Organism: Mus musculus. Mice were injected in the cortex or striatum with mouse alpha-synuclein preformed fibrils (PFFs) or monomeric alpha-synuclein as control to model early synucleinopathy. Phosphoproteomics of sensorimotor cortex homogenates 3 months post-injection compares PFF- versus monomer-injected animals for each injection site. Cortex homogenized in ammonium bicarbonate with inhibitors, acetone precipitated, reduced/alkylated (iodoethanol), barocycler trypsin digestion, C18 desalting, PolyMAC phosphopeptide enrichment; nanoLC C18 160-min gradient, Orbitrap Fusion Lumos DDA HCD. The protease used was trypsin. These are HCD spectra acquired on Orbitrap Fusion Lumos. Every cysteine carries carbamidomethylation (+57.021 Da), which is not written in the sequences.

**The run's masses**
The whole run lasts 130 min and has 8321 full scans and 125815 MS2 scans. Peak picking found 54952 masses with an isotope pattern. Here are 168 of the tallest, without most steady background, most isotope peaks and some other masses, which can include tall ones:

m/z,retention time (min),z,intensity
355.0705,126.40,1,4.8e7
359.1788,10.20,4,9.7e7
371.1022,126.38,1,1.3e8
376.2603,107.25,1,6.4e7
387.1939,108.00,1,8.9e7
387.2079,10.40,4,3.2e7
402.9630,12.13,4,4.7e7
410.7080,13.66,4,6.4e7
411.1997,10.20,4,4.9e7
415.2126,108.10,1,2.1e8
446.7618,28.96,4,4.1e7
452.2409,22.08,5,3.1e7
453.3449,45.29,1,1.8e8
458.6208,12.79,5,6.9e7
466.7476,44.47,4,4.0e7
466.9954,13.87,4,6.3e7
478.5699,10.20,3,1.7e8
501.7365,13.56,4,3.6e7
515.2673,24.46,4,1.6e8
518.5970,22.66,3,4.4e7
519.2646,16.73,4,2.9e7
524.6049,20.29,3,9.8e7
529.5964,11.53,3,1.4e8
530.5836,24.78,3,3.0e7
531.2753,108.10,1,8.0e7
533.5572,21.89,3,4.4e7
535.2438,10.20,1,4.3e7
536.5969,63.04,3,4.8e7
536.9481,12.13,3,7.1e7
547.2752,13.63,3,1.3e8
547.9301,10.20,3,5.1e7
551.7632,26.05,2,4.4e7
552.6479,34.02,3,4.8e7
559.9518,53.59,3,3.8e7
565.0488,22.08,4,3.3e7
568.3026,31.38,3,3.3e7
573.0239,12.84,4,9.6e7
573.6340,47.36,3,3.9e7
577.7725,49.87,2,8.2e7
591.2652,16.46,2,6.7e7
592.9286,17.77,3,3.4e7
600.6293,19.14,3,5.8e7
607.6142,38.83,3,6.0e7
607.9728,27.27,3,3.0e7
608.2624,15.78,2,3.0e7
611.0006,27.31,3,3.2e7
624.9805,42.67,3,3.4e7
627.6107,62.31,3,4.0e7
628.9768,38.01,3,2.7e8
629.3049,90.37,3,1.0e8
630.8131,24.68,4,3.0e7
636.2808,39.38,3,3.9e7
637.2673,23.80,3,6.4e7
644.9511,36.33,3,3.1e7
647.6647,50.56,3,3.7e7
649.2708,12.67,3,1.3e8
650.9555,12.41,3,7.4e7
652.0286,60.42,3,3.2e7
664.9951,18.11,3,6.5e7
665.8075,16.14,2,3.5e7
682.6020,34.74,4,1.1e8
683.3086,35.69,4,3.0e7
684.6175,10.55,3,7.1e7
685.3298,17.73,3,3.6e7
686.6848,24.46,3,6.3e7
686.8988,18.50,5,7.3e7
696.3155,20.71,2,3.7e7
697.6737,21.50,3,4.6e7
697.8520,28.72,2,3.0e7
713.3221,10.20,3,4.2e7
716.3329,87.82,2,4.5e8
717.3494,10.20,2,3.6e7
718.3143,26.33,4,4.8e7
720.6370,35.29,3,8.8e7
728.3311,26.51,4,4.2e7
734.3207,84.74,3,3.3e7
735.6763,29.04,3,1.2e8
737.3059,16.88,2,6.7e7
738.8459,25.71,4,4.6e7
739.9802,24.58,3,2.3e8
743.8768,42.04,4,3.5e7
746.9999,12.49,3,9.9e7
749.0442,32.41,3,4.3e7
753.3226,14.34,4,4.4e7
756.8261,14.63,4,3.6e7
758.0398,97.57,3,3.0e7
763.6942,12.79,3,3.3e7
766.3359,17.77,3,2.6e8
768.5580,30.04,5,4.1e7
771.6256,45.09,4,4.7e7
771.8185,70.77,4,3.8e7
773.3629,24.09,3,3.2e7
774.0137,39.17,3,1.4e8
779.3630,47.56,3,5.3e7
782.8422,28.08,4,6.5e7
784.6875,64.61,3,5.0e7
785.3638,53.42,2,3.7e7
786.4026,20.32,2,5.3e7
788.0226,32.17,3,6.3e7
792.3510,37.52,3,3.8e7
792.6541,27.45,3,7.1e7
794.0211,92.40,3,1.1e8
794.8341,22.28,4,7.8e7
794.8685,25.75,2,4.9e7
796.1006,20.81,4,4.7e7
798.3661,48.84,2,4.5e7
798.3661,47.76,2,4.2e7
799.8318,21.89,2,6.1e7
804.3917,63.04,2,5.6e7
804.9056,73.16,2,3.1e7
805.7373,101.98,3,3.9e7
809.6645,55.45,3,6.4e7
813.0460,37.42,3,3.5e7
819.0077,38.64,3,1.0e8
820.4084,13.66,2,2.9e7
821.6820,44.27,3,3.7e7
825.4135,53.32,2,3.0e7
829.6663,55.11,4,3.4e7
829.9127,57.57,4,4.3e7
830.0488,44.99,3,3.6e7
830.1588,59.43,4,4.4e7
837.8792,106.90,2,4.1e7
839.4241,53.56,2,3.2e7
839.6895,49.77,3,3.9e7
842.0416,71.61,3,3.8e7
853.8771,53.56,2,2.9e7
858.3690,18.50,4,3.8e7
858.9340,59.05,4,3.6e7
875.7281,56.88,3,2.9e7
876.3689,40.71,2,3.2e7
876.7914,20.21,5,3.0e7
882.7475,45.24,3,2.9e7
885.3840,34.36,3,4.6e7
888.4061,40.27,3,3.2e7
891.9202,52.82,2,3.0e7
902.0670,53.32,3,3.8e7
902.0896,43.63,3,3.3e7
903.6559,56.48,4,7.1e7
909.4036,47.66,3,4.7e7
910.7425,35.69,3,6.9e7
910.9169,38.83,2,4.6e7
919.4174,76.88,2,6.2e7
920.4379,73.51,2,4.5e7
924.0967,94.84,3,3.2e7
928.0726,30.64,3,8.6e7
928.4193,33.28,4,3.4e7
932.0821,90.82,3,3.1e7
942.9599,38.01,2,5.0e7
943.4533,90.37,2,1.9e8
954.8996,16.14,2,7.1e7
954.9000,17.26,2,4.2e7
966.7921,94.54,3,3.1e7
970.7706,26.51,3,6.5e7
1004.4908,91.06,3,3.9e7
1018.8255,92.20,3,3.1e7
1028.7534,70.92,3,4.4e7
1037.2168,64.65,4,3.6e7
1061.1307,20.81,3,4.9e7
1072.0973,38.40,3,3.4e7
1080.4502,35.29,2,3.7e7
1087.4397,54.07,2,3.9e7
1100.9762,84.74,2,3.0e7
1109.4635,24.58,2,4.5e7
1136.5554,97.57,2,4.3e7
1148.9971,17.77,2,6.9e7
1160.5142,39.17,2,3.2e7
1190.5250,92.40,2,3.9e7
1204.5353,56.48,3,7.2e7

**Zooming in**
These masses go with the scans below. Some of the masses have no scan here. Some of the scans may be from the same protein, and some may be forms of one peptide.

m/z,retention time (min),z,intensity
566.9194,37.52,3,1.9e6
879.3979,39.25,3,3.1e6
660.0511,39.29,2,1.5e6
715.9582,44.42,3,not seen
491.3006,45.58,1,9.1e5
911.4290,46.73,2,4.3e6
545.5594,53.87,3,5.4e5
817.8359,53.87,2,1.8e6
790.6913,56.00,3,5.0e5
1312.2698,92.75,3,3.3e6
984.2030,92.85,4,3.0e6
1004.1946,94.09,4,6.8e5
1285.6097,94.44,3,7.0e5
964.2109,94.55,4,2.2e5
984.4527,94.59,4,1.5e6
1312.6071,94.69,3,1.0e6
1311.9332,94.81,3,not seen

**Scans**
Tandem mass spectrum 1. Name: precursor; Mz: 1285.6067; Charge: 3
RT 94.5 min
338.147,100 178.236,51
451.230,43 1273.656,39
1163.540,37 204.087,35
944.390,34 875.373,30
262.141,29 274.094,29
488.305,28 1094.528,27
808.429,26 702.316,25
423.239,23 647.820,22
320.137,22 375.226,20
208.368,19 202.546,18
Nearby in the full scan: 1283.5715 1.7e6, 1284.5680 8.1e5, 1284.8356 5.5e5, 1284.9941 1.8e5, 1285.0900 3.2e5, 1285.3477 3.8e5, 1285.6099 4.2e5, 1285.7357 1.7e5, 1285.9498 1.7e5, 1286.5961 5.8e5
Best hit: AEHICTYSLS[Phospho]PSELPVASVEKDSPESPFEVIIDK with an M+1 precursor
P(correct): 25%
Other contenders: AEHICTYSLSPSELPVASVEKDS[Phospho]PESPFEVIIDK with an M+1 precursor (15%); AEHICTYS[Phospho]LSPSELPVASVEKDSPESPFEVIIDK with an M+1 precursor (10%); AEHICTYSLSPS[Phospho]ELPVASVEKDSPESPFEVIIDK with an M+1 precursor (5%); none of these (45%)
Too few site-determining ions to place the modification firmly.
Fragment assignments under the best match:
* 262.141 = y2
* 375.226 = y3
* 488.305 = y4
* 1273.656 = y11
* 338.147 = b3
* 451.230 = b4
* 875.373 = b7
* 423.239 = y7-18(2+)
* 320.137 = b3-18
* 944.390 = b8-18

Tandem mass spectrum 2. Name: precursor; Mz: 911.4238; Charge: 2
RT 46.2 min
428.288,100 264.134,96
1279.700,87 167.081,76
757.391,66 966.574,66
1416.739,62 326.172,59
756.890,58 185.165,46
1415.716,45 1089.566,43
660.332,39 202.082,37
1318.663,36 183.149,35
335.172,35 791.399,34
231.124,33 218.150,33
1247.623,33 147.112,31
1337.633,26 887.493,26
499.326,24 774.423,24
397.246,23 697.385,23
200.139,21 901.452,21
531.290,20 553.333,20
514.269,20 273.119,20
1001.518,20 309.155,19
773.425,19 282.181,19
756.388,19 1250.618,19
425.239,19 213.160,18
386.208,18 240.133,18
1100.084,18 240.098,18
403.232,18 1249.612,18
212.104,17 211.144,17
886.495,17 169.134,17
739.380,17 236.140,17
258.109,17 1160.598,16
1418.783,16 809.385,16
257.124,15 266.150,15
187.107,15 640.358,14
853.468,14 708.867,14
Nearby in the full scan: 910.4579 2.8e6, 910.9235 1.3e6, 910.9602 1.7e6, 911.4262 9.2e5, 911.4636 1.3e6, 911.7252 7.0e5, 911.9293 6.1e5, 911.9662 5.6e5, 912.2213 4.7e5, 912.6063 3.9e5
Best hit: AAS[Phospho]PPASASDLIEQQQK with an M+1 precursor
P(correct): 80%
Other contenders: AASPPAS[Phospho]ASDLIEQQQK with an M+1 precursor (5%)
Too few site-determining ions to place the modification firmly.
Fragment assignments under the best match:
* 147.112 = y1
* 403.232 = y3
* 531.290 = y4
* 660.332 = y5
* 773.425 = y6
* 886.495 = y7
* 1001.518 = y8
* 756.388 = y14(2+)
* 386.208 = y3-17
* 514.269 = y4-17
* 212.104 = b3-98
* 309.155 = b4-98
* 756.890 = y14(2+) iso1
* 757.391 = y14(2+) iso2
* 774.423 = y6 iso1
* 887.493 = y7 iso1

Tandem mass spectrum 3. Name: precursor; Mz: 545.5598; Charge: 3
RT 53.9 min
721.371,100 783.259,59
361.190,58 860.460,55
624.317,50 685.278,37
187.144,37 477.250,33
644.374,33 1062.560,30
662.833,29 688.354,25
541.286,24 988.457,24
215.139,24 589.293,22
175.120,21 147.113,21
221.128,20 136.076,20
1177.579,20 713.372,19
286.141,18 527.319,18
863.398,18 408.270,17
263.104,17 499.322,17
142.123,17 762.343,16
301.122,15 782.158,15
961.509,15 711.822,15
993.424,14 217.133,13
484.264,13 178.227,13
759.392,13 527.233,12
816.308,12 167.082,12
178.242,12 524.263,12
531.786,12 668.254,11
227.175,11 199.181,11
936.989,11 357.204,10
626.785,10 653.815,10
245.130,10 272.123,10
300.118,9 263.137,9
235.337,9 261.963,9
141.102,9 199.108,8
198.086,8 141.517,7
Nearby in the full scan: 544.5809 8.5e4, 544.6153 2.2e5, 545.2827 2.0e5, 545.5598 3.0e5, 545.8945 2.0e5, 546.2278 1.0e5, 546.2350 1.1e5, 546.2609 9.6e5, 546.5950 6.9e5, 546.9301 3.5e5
Best hit: KQDS[Phospho]DEMPFGCIK
P(correct): 90%
Fragment assignments:
* 147.113 = y1
* 477.250 = y4
* 624.317 = y5
* 721.371 = y6
* 361.190 = y6(2+)
* 783.259 = b6
* 685.278 = b6-98

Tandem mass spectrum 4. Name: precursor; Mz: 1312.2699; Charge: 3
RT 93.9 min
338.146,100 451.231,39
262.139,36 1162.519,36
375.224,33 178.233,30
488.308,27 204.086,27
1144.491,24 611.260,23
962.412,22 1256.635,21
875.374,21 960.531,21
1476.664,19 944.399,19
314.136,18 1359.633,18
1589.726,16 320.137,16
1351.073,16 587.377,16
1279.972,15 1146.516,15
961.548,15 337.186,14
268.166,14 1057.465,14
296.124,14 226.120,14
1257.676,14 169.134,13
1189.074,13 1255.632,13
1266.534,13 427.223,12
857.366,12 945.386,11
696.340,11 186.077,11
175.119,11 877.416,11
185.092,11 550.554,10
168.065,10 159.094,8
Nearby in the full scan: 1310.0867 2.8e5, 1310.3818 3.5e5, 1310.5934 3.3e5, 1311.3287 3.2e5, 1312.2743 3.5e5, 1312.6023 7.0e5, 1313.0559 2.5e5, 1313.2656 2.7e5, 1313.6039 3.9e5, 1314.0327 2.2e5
Best hit: AEHICTYSLSPSELPVASVEKDS[Phospho]PES[Phospho]PFEVIIDK with an M+1 precursor
P(correct): 45%
Other contenders: AEHICTYSLSPS[Phospho]ELPVASVEKDSPES[Phospho]PFEVIIDK with an M+1 precursor (15%); AEHICTYSLSPSELPVAS[Phospho]VEKDSPES[Phospho]PFEVIIDK with an M+1 precursor (10%); AEHICTYSLSPS[Phospho]ELPVASVEKDS[Phospho]PESPFEVIIDK with an M+1 precursor (5%); none of these (25%)
Too few site-determining ions to place the modification firmly.
Fragment assignments under the best match:
* 262.139 = y2
* 375.224 = y3
* 488.308 = y4
* 587.377 = y5
* 338.146 = b3
* 451.231 = b4
* 226.120 = b4(2+)
* 611.260 = b5
* 875.374 = b7
* 962.412 = b8
* 1162.519 = b10
* 320.137 = b3-18
* 857.366 = b7-18
* 944.399 = b8-18
* 185.092 = SP internal
* 268.166 = PVA internal
* 296.124 = PSE-18 internal
* 314.136 = PSE internal
* 427.223 = PSEL internal

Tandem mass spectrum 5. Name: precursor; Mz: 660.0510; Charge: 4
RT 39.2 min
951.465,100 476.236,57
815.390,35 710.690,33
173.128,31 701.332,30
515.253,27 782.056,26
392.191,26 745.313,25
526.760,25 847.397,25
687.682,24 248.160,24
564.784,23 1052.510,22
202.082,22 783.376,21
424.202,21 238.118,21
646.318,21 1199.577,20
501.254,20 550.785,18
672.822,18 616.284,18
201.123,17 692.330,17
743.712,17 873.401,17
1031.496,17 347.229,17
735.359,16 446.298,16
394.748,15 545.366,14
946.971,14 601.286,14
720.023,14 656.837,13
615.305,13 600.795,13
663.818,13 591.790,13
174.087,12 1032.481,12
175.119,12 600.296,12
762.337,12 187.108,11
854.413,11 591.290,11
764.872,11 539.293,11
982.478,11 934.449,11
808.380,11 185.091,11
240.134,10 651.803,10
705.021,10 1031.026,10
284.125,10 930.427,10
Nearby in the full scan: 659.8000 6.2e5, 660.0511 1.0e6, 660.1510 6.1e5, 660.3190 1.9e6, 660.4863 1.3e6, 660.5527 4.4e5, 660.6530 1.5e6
Best hit: NSSPRS[Phospho]PTNSSEIFTPAHEENVR with an M+1 precursor
P(correct): 45%
Other contenders: NSS[Phospho]PRSPTNSSEIFTPAHEENVR with an M+1 precursor (40%); NSSPRSPT[Phospho]NSSEIFTPAHEENVR with an M+1 precursor (5%)
Too few site-determining ions to place the modification firmly.
Fragment assignments under the best match:
* 175.119 = y1
* 646.318 = y5
* 783.376 = y6
* 392.191 = y6(2+)
* 854.413 = y7
* 951.465 = y8
* 476.236 = y8(2+)
* 1052.510 = y9
* 526.760 = y9(2+)
* 1199.577 = y10
* 600.296 = y10(2+)
* 656.837 = y11(2+)
* 764.872 = y13(2+)
* 808.380 = y14(2+)
* 202.082 = b2
* 934.449 = y8-17
* 591.290 = y10-18(2+)
* 174.087 = a2
* 591.790 = y10-18(2+) iso1
* 600.795 = y10(2+) iso1

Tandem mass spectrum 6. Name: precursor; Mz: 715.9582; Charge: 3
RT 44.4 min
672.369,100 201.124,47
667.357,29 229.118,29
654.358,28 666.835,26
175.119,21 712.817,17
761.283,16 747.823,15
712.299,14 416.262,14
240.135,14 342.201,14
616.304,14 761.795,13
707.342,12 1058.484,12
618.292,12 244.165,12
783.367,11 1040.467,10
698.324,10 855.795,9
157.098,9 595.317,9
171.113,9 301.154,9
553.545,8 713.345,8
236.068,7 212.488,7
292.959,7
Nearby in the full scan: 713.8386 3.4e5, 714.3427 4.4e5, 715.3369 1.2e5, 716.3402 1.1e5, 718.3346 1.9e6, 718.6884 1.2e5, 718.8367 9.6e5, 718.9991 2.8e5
Best hit: not identified

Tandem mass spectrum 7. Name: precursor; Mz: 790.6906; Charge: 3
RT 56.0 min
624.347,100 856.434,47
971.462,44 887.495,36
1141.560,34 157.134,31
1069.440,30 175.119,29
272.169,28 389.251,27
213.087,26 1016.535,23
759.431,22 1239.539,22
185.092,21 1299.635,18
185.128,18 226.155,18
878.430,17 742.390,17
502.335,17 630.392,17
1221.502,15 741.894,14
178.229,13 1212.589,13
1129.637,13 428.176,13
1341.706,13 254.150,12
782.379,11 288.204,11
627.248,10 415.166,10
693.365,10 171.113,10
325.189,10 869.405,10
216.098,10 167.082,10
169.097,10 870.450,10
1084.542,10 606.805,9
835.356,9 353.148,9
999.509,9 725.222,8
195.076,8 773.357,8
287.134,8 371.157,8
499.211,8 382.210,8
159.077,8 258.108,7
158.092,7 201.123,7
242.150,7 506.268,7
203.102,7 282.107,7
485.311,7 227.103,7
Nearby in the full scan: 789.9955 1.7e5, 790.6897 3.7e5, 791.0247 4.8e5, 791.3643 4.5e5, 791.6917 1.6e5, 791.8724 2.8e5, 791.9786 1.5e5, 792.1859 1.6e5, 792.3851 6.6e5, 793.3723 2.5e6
Best hit: ETTGGAPTM[Oxidation]S[Phospho]PDLEQEQLTIR
P(correct): 80%
Other contenders: ETTGGAPT[Phospho]M[Oxidation]SPDLEQEQLTIR (15%)
Too few site-determining ions to place the modification firmly.
Fragment assignments under the best match:
* 175.119 = y1
* 288.204 = y2
* 389.251 = y3
* 502.335 = y4
* 630.392 = y5
* 759.431 = y6
* 887.495 = y7
* 1016.535 = y8
* 1129.637 = y9
* 1341.706 = y11
* 158.092 = y1-17
* 485.311 = y4-17
* 999.509 = y8-17
* 878.430 = y15-98(2+)
* 213.087 = b2-18
* 371.157 = b4-18
* 428.176 = b5-18
* 499.211 = b6-18
* 203.102 = a2
* 216.098 = TGG internal
* 287.134 = TGGA internal
* 725.222 = PTM[Oxidation]S[Phospho]PD internal

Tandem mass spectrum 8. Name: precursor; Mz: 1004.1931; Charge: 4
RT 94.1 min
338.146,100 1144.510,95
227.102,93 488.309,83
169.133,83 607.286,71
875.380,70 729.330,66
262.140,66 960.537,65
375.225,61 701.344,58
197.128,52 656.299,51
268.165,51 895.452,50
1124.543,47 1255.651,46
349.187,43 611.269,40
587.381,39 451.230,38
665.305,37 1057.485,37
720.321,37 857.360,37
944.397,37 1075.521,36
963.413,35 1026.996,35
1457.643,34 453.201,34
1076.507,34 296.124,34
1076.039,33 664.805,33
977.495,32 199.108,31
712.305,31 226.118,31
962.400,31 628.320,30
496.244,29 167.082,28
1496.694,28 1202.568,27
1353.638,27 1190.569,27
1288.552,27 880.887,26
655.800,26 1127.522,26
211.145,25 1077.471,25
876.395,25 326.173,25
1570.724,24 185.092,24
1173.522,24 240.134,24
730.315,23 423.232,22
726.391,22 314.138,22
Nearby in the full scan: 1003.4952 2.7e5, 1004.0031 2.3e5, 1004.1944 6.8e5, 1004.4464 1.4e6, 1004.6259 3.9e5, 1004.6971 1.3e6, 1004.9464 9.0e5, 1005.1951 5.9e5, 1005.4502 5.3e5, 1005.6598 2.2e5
Best hit: AEHICTYSLS[Phospho]PSELPVASVEKDS[Phospho]PES[Phospho]PFEVIIDK
P(correct): 60%
Other contenders: AEHICTYSLS[Phospho]PSELPVAS[Phospho]VEKDSPES[Phospho]PFEVIIDK (25%); none of these (15%)
Too few site-determining ions to place the modification firmly.
Fragment assignments under the best match:
* 262.140 = y2
* 375.225 = y3
* 488.309 = y4
* 587.381 = y5
* 960.537 = y8
* 1127.522 = y9
* 1353.638 = y11
* 1173.522 = y20(2+)
* 338.146 = b3
* 451.230 = b4
* 226.118 = b4(2+)
* 611.269 = b5
* 712.305 = b6
* 875.380 = b7
* 962.400 = b8
* 1255.651 = y11-98
* 628.320 = y11-98(2+)
* 1124.543 = y20-98(2+)
* 857.360 = b7-18
* 944.397 = b8-18
* 1057.485 = b9-18
* 1144.510 = b10-98
* 664.805 = b12-98(2+)
* 1457.643 = b13-98
* 729.330 = b13-98(2+)
* 1570.724 = b14-98
* 423.232 = a4
* 167.082 = PS-18 internal
* 169.133 = PV-28 internal
* 185.092 = PS internal
* 197.128 = PV internal
* 199.108 = PE-28 internal
* 211.145 = LP internal
* 227.102 = PE internal
* 268.165 = PVA internal
* 296.124 = PSE-18 internal
* 314.138 = PSE internal
* 665.305 = b12-98(2+) iso1

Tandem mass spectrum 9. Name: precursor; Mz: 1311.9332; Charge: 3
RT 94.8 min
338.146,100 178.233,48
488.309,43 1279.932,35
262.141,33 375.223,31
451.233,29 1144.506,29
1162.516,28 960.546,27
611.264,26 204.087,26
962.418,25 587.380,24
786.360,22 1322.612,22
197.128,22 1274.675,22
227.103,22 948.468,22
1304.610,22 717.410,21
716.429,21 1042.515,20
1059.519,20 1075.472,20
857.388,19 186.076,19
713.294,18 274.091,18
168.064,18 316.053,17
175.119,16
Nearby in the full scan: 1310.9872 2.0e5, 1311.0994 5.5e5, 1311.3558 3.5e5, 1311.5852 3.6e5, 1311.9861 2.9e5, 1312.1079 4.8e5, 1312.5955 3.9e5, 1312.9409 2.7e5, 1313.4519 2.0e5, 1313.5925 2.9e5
Best hit: AEHICTYSLSPSELPVASVEKDS[Phospho]PES[Phospho]PFEVIIDK
P(correct): 45%
Other contenders: AEHICTYSLSPSELPVAS[Phospho]VEKDSPES[Phospho]PFEVIIDK (10%); AEHICTYSLS[Phospho]PSELPVASVEKDSPES[Phospho]PFEVIIDK (10%); AEHICTYSLSPS[Phospho]ELPVASVEKDSPES[Phospho]PFEVIIDK (10%); none of these (25%)
Too few site-determining ions to place the modification firmly.
Fragment assignments under the best match:
* 262.141 = y2
* 375.223 = y3
* 488.309 = y4
* 587.380 = y5
* 716.429 = y6
* 960.546 = y8
* 338.146 = b3
* 451.233 = b4
* 611.264 = b5
* 962.418 = b8
* 1162.516 = b10
* 1144.506 = b10-18
* 197.128 = PV internal
* 227.103 = PE internal

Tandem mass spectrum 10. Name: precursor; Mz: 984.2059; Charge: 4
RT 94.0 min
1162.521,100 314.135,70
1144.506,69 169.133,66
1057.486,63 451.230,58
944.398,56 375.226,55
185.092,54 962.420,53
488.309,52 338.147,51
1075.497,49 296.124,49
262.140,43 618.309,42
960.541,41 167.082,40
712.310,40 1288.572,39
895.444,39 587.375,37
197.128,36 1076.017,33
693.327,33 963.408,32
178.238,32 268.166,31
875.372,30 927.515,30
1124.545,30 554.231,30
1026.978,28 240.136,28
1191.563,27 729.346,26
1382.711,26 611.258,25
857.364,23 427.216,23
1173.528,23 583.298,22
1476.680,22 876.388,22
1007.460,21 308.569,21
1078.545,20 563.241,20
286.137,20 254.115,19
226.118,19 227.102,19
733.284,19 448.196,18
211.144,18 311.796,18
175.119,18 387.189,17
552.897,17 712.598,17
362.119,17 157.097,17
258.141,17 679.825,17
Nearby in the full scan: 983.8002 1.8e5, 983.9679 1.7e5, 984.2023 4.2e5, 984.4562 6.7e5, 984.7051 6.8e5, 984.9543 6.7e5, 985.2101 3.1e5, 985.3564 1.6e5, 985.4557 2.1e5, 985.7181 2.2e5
Best hit: AEHICTYSLSPSELPVASVEKDS[Phospho]PES[Phospho]PFEVIIDK
P(correct): 55%
Other contenders: AEHICTYSLSPSELPVAS[Phospho]VEKDSPES[Phospho]PFEVIIDK (20%); AEHICTYSLSPSELPVAS[Phospho]VEKDS[Phospho]PESPFEVIIDK (15%)
Too few site-determining ions to place the modification firmly.
Fragment assignments under the best match:
* 262.140 = y2
* 375.226 = y3
* 488.309 = y4
* 587.375 = y5
* 960.541 = y8
* 1173.528 = y20(2+)
* 338.147 = b3
* 451.230 = b4
* 226.118 = b4(2+)
* 611.258 = b5
* 712.310 = b6
* 875.372 = b7
* 1075.497 = b9
* 1162.521 = b10
* 1076.017 = y19-98(2+)
* 1124.545 = y20-98(2+)
* 857.364 = b7-18
* 944.398 = b8-18
* 1057.486 = b9-18
* 1144.506 = b10-18
* 157.097 = SP-28 internal
* 167.082 = SP-18 internal
* 169.133 = PV-28 internal
* 185.092 = SP internal
* 197.128 = PV internal
* 211.144 = LP internal
* 227.102 = PE internal
* 268.166 = PVA internal
* 296.124 = PSE-18 internal
* 314.135 = PSE internal
* 387.189 = ASVE internal
* 427.216 = PSEL internal

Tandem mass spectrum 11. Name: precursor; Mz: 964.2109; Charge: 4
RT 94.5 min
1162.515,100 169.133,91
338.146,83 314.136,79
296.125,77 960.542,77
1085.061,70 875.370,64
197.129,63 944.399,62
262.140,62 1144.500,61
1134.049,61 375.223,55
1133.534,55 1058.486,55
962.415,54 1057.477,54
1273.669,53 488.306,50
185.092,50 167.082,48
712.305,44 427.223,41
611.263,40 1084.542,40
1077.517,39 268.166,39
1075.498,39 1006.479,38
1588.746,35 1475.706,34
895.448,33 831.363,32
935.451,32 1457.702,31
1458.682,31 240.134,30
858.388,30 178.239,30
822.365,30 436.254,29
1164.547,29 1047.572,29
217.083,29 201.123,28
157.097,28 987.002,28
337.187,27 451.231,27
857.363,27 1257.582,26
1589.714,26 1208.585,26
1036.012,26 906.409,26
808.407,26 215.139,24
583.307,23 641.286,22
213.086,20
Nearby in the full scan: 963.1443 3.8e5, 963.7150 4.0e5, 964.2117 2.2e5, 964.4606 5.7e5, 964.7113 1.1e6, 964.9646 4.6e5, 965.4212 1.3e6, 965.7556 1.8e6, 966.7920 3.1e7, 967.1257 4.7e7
Best hit: AEHICTYSLSPSELPVASVEKDS[Phospho]PESPFEVIIDK
P(correct): 55%
Other contenders: AEHICTYSLSPSELPVAS[Phospho]VEKDSPESPFEVIIDK (35%); none of these (10%)
Too few site-determining ions to place the modification firmly.
Fragment assignments under the best match:
* 262.140 = y2
* 375.223 = y3
* 488.306 = y4
* 960.542 = y8
* 1047.572 = y9
* 1273.669 = y11
* 1133.534 = y20(2+)
* 338.146 = b3
* 451.231 = b4
* 611.263 = b5
* 712.305 = b6
* 875.370 = b7
* 962.415 = b8
* 1075.498 = b9
* 1162.515 = b10
* 1588.746 = b14
* 1457.702 = y13-98
* 1084.542 = y20-98(2+)
* 857.363 = b7-18
* 944.399 = b8-18
* 1057.477 = b9-18
* 1144.500 = b10-18
* 157.097 = SP-28 internal
* 167.082 = SP-18 internal
* 169.133 = PV-28 internal
* 185.092 = SP internal
* 197.129 = PV internal
* 201.123 = SL internal
* 217.083 = SE internal
* 268.166 = PVA internal
* 296.125 = PSE-18 internal
* 314.136 = PSE internal
* 583.307 = PVASVE internal
* 1058.486 = b9-18 iso1

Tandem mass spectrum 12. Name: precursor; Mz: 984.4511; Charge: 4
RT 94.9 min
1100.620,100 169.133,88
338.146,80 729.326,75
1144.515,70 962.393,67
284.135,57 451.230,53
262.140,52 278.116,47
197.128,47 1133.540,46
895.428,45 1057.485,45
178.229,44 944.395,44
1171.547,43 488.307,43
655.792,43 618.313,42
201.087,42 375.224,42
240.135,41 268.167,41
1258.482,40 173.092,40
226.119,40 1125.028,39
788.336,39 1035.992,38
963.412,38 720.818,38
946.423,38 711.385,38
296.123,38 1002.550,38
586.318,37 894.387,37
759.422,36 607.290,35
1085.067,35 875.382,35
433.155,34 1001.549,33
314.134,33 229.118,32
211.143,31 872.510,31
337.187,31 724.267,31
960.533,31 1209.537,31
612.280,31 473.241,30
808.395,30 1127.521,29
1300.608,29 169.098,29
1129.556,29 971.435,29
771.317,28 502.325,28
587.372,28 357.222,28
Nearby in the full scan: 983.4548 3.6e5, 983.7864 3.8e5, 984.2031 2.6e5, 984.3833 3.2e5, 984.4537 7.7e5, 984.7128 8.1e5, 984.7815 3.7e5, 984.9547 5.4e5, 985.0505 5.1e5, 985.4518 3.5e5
Best hit: AEHICTYSLS[Phospho]PSELPVASVEKDSPES[Phospho]PFEVIIDK with an M+1 precursor
P(correct): 40%
Other contenders: AEHICTYSLS[Phospho]PSELPVASVEKDS[Phospho]PESPFEVIIDK with an M+1 precursor (15%); AEHICTYSLS[Phospho]PSELPVAS[Phospho]VEKDSPESPFEVIIDK with an M+1 precursor (10%); AEHICTYS[Phospho]LSPSELPVASVEKDSPES[Phospho]PFEVIIDK with an M+1 precursor (10%); none of these (25%)
Too few site-determining ions to place the modification firmly.
Fragment assignments under the best match:
* 262.140 = y2
* 375.224 = y3
* 488.307 = y4
* 587.372 = y5
* 960.533 = y8
* 1127.521 = y9
* 1133.540 = y20(2+)
* 201.087 = b2
* 338.146 = b3
* 451.230 = b4
* 226.119 = b4(2+)
* 875.382 = b7
* 962.393 = b8
* 1125.028 = y20-17(2+)
* 944.395 = b8-18
* 1057.485 = b9-18
* 1144.515 = b10-98
* 729.326 = b13-98(2+)
* 173.092 = a2
* 268.167 = PVA internal
* 296.123 = PSE-18 internal
* 314.134 = PSE internal
* 473.241 = PFEV internal

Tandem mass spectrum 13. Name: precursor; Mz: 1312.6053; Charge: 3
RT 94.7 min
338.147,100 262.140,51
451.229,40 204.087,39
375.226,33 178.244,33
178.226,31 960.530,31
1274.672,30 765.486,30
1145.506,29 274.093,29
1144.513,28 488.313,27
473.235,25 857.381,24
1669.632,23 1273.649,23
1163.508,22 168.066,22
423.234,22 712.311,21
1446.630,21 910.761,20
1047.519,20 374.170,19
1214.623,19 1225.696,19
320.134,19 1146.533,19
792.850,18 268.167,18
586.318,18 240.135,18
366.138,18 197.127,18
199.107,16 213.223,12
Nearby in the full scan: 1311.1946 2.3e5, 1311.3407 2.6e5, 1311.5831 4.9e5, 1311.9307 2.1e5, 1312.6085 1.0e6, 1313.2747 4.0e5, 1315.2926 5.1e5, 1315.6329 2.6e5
Best hit: AEHICTYSLS[Phospho]PSELPVASVEKDS[Phospho]PESPFEVIIDK with an M+2 precursor
P(correct): 35%
Other contenders: AEHICTYSLS[Phospho]PSELPVASVEKDSPES[Phospho]PFEVIIDK with an M+2 precursor (10%); AEHICTYS[Phospho]LSPSELPVASVEKDS[Phospho]PESPFEVIIDK with an M+2 precursor (10%); AEHICTYSLS[Phospho]PS[Phospho]ELPVASVEKDSPESPFEVIIDK with an M+2 precursor (5%); none of these (40%)
Too few site-determining ions to place the modification firmly.
Fragment assignments under the best match:
* 262.140 = y2
* 375.226 = y3
* 488.313 = y4
* 960.530 = y8
* 1273.649 = y11
* 338.147 = b3
* 451.229 = b4
* 712.311 = b6
* 423.234 = y7-18(2+)
* 320.134 = b3-18
* 1144.513 = b10-98
* 268.167 = PVA internal
* 374.170 = PFE internal

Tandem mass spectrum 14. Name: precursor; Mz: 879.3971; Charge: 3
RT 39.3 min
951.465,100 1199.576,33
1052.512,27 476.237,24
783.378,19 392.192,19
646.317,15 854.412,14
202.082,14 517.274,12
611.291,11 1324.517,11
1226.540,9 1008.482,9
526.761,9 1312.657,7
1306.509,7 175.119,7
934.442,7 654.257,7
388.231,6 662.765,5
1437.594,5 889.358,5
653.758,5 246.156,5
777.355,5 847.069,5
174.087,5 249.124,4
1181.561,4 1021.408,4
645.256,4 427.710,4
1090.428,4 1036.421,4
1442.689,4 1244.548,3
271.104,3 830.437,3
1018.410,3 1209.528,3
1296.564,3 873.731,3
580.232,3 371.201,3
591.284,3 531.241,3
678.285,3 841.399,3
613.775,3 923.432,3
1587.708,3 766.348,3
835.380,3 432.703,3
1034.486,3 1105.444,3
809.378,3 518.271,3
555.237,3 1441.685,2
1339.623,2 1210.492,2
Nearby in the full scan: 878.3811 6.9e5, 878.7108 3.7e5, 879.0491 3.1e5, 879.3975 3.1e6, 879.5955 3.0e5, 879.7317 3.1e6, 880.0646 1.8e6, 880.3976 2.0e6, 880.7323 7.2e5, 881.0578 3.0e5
Best hit: NSS[Phospho]PRSPTNSSEIFTPAHEENVR
P(correct): 50%
Other contenders: NSSPRS[Phospho]PTNSSEIFTPAHEENVR (45%)
Too few site-determining ions to place the modification firmly.
Fragment assignments under the best match:
* 175.119 = y1
* 388.231 = y3
* 517.274 = y4
* 646.317 = y5
* 783.378 = y6
* 392.192 = y6(2+)
* 854.412 = y7
* 427.710 = y7(2+)
* 951.465 = y8
* 476.237 = y8(2+)
* 1052.512 = y9
* 526.761 = y9(2+)
* 1199.576 = y10
* 1312.657 = y11
* 202.082 = b2
* 1021.408 = b9
* 1324.517 = b12
* 662.765 = b12(2+)
* 1437.594 = b13
* 371.201 = y3-17
* 766.348 = y6-17
* 934.442 = y8-17
* 1181.561 = y10-18
* 591.284 = y10-18(2+)
* 1209.528 = y21-17(2+)
* 271.104 = b3-98
* 611.291 = b6-98
* 889.358 = b8-18
* 923.432 = b9-98
* 1090.428 = b10-18
* 1226.540 = b12-98
* 1306.509 = b12-18
* 613.775 = b12-98(2+)
* 653.758 = b12-18(2+)
* 654.257 = b12-17(2+)
* 1339.623 = b13-98
* 174.087 = a2
* 873.731 = precursor-17(3+)
* 249.124 = FT internal
* 678.285 = PAHEEN internal

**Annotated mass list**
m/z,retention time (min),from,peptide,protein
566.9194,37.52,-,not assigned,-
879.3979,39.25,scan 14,NSS[Phospho]PRSPTNSSEIFTPAHEENVR (site uncertain),Mcrip1
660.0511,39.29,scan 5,NSSPRS[Phospho]PTNSSEIFTPAHEENVR with an M+1 precursor (site uncertain),Mcrip1
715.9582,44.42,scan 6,not assigned,-
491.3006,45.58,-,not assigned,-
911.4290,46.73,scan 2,AAS[Phospho]PPASASDLIEQQQK with an M+1 precursor (site uncertain),Strip1
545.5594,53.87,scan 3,KQDS[Phospho]DEMPFGCIK,Ttc3
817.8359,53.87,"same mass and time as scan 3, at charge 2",KQDS[Phospho]DEMPFGCIK,Ttc3
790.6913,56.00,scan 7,ETTGGAPTM[Oxidation]S[Phospho]PDLEQEQLTIR (site uncertain),Rtn3
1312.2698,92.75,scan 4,AEHICTYSLSPSELPVASVEKDS[Phospho]PES[Phospho]PFEVIIDK with an M+1 precursor (only a guess),"Rtn3, if the peptide is right"
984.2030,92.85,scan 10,AEHICTYSLSPSELPVASVEKDS[Phospho]PES[Phospho]PFEVIIDK (site uncertain),Rtn3
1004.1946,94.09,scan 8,AEHICTYSLS[Phospho]PSELPVASVEKDS[Phospho]PES[Phospho]PFEVIIDK (site uncertain),Rtn3
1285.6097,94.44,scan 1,AEHICTYSLS[Phospho]PSELPVASVEKDSPESPFEVIIDK with an M+1 precursor (only a guess),"Rtn3, if the peptide is right"
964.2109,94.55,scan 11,AEHICTYSLSPSELPVASVEKDS[Phospho]PESPFEVIIDK (site uncertain),Rtn3
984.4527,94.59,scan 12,AEHICTYSLS[Phospho]PSELPVASVEKDSPES[Phospho]PFEVIIDK with an M+1 precursor (only a guess),"Rtn3, if the peptide is right"
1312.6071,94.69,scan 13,AEHICTYSLS[Phospho]PSELPVASVEKDS[Phospho]PESPFEVIIDK with an M+2 precursor (only a guess),"Rtn3, if the peptide is right"
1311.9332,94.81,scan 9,AEHICTYSLSPSELPVASVEKDS[Phospho]PES[Phospho]PFEVIIDK (only a guess),"Rtn3, if the peptide is right"

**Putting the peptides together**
- Scans 7, 8, 10 and 11: 2 peptides of Reticulon-3 (Rtn3, Q9ES97). These scans cover residues 208-241 and 664-684 of its 964 residues. Scans 1, 4, 9, 12 and 13 may belong here too.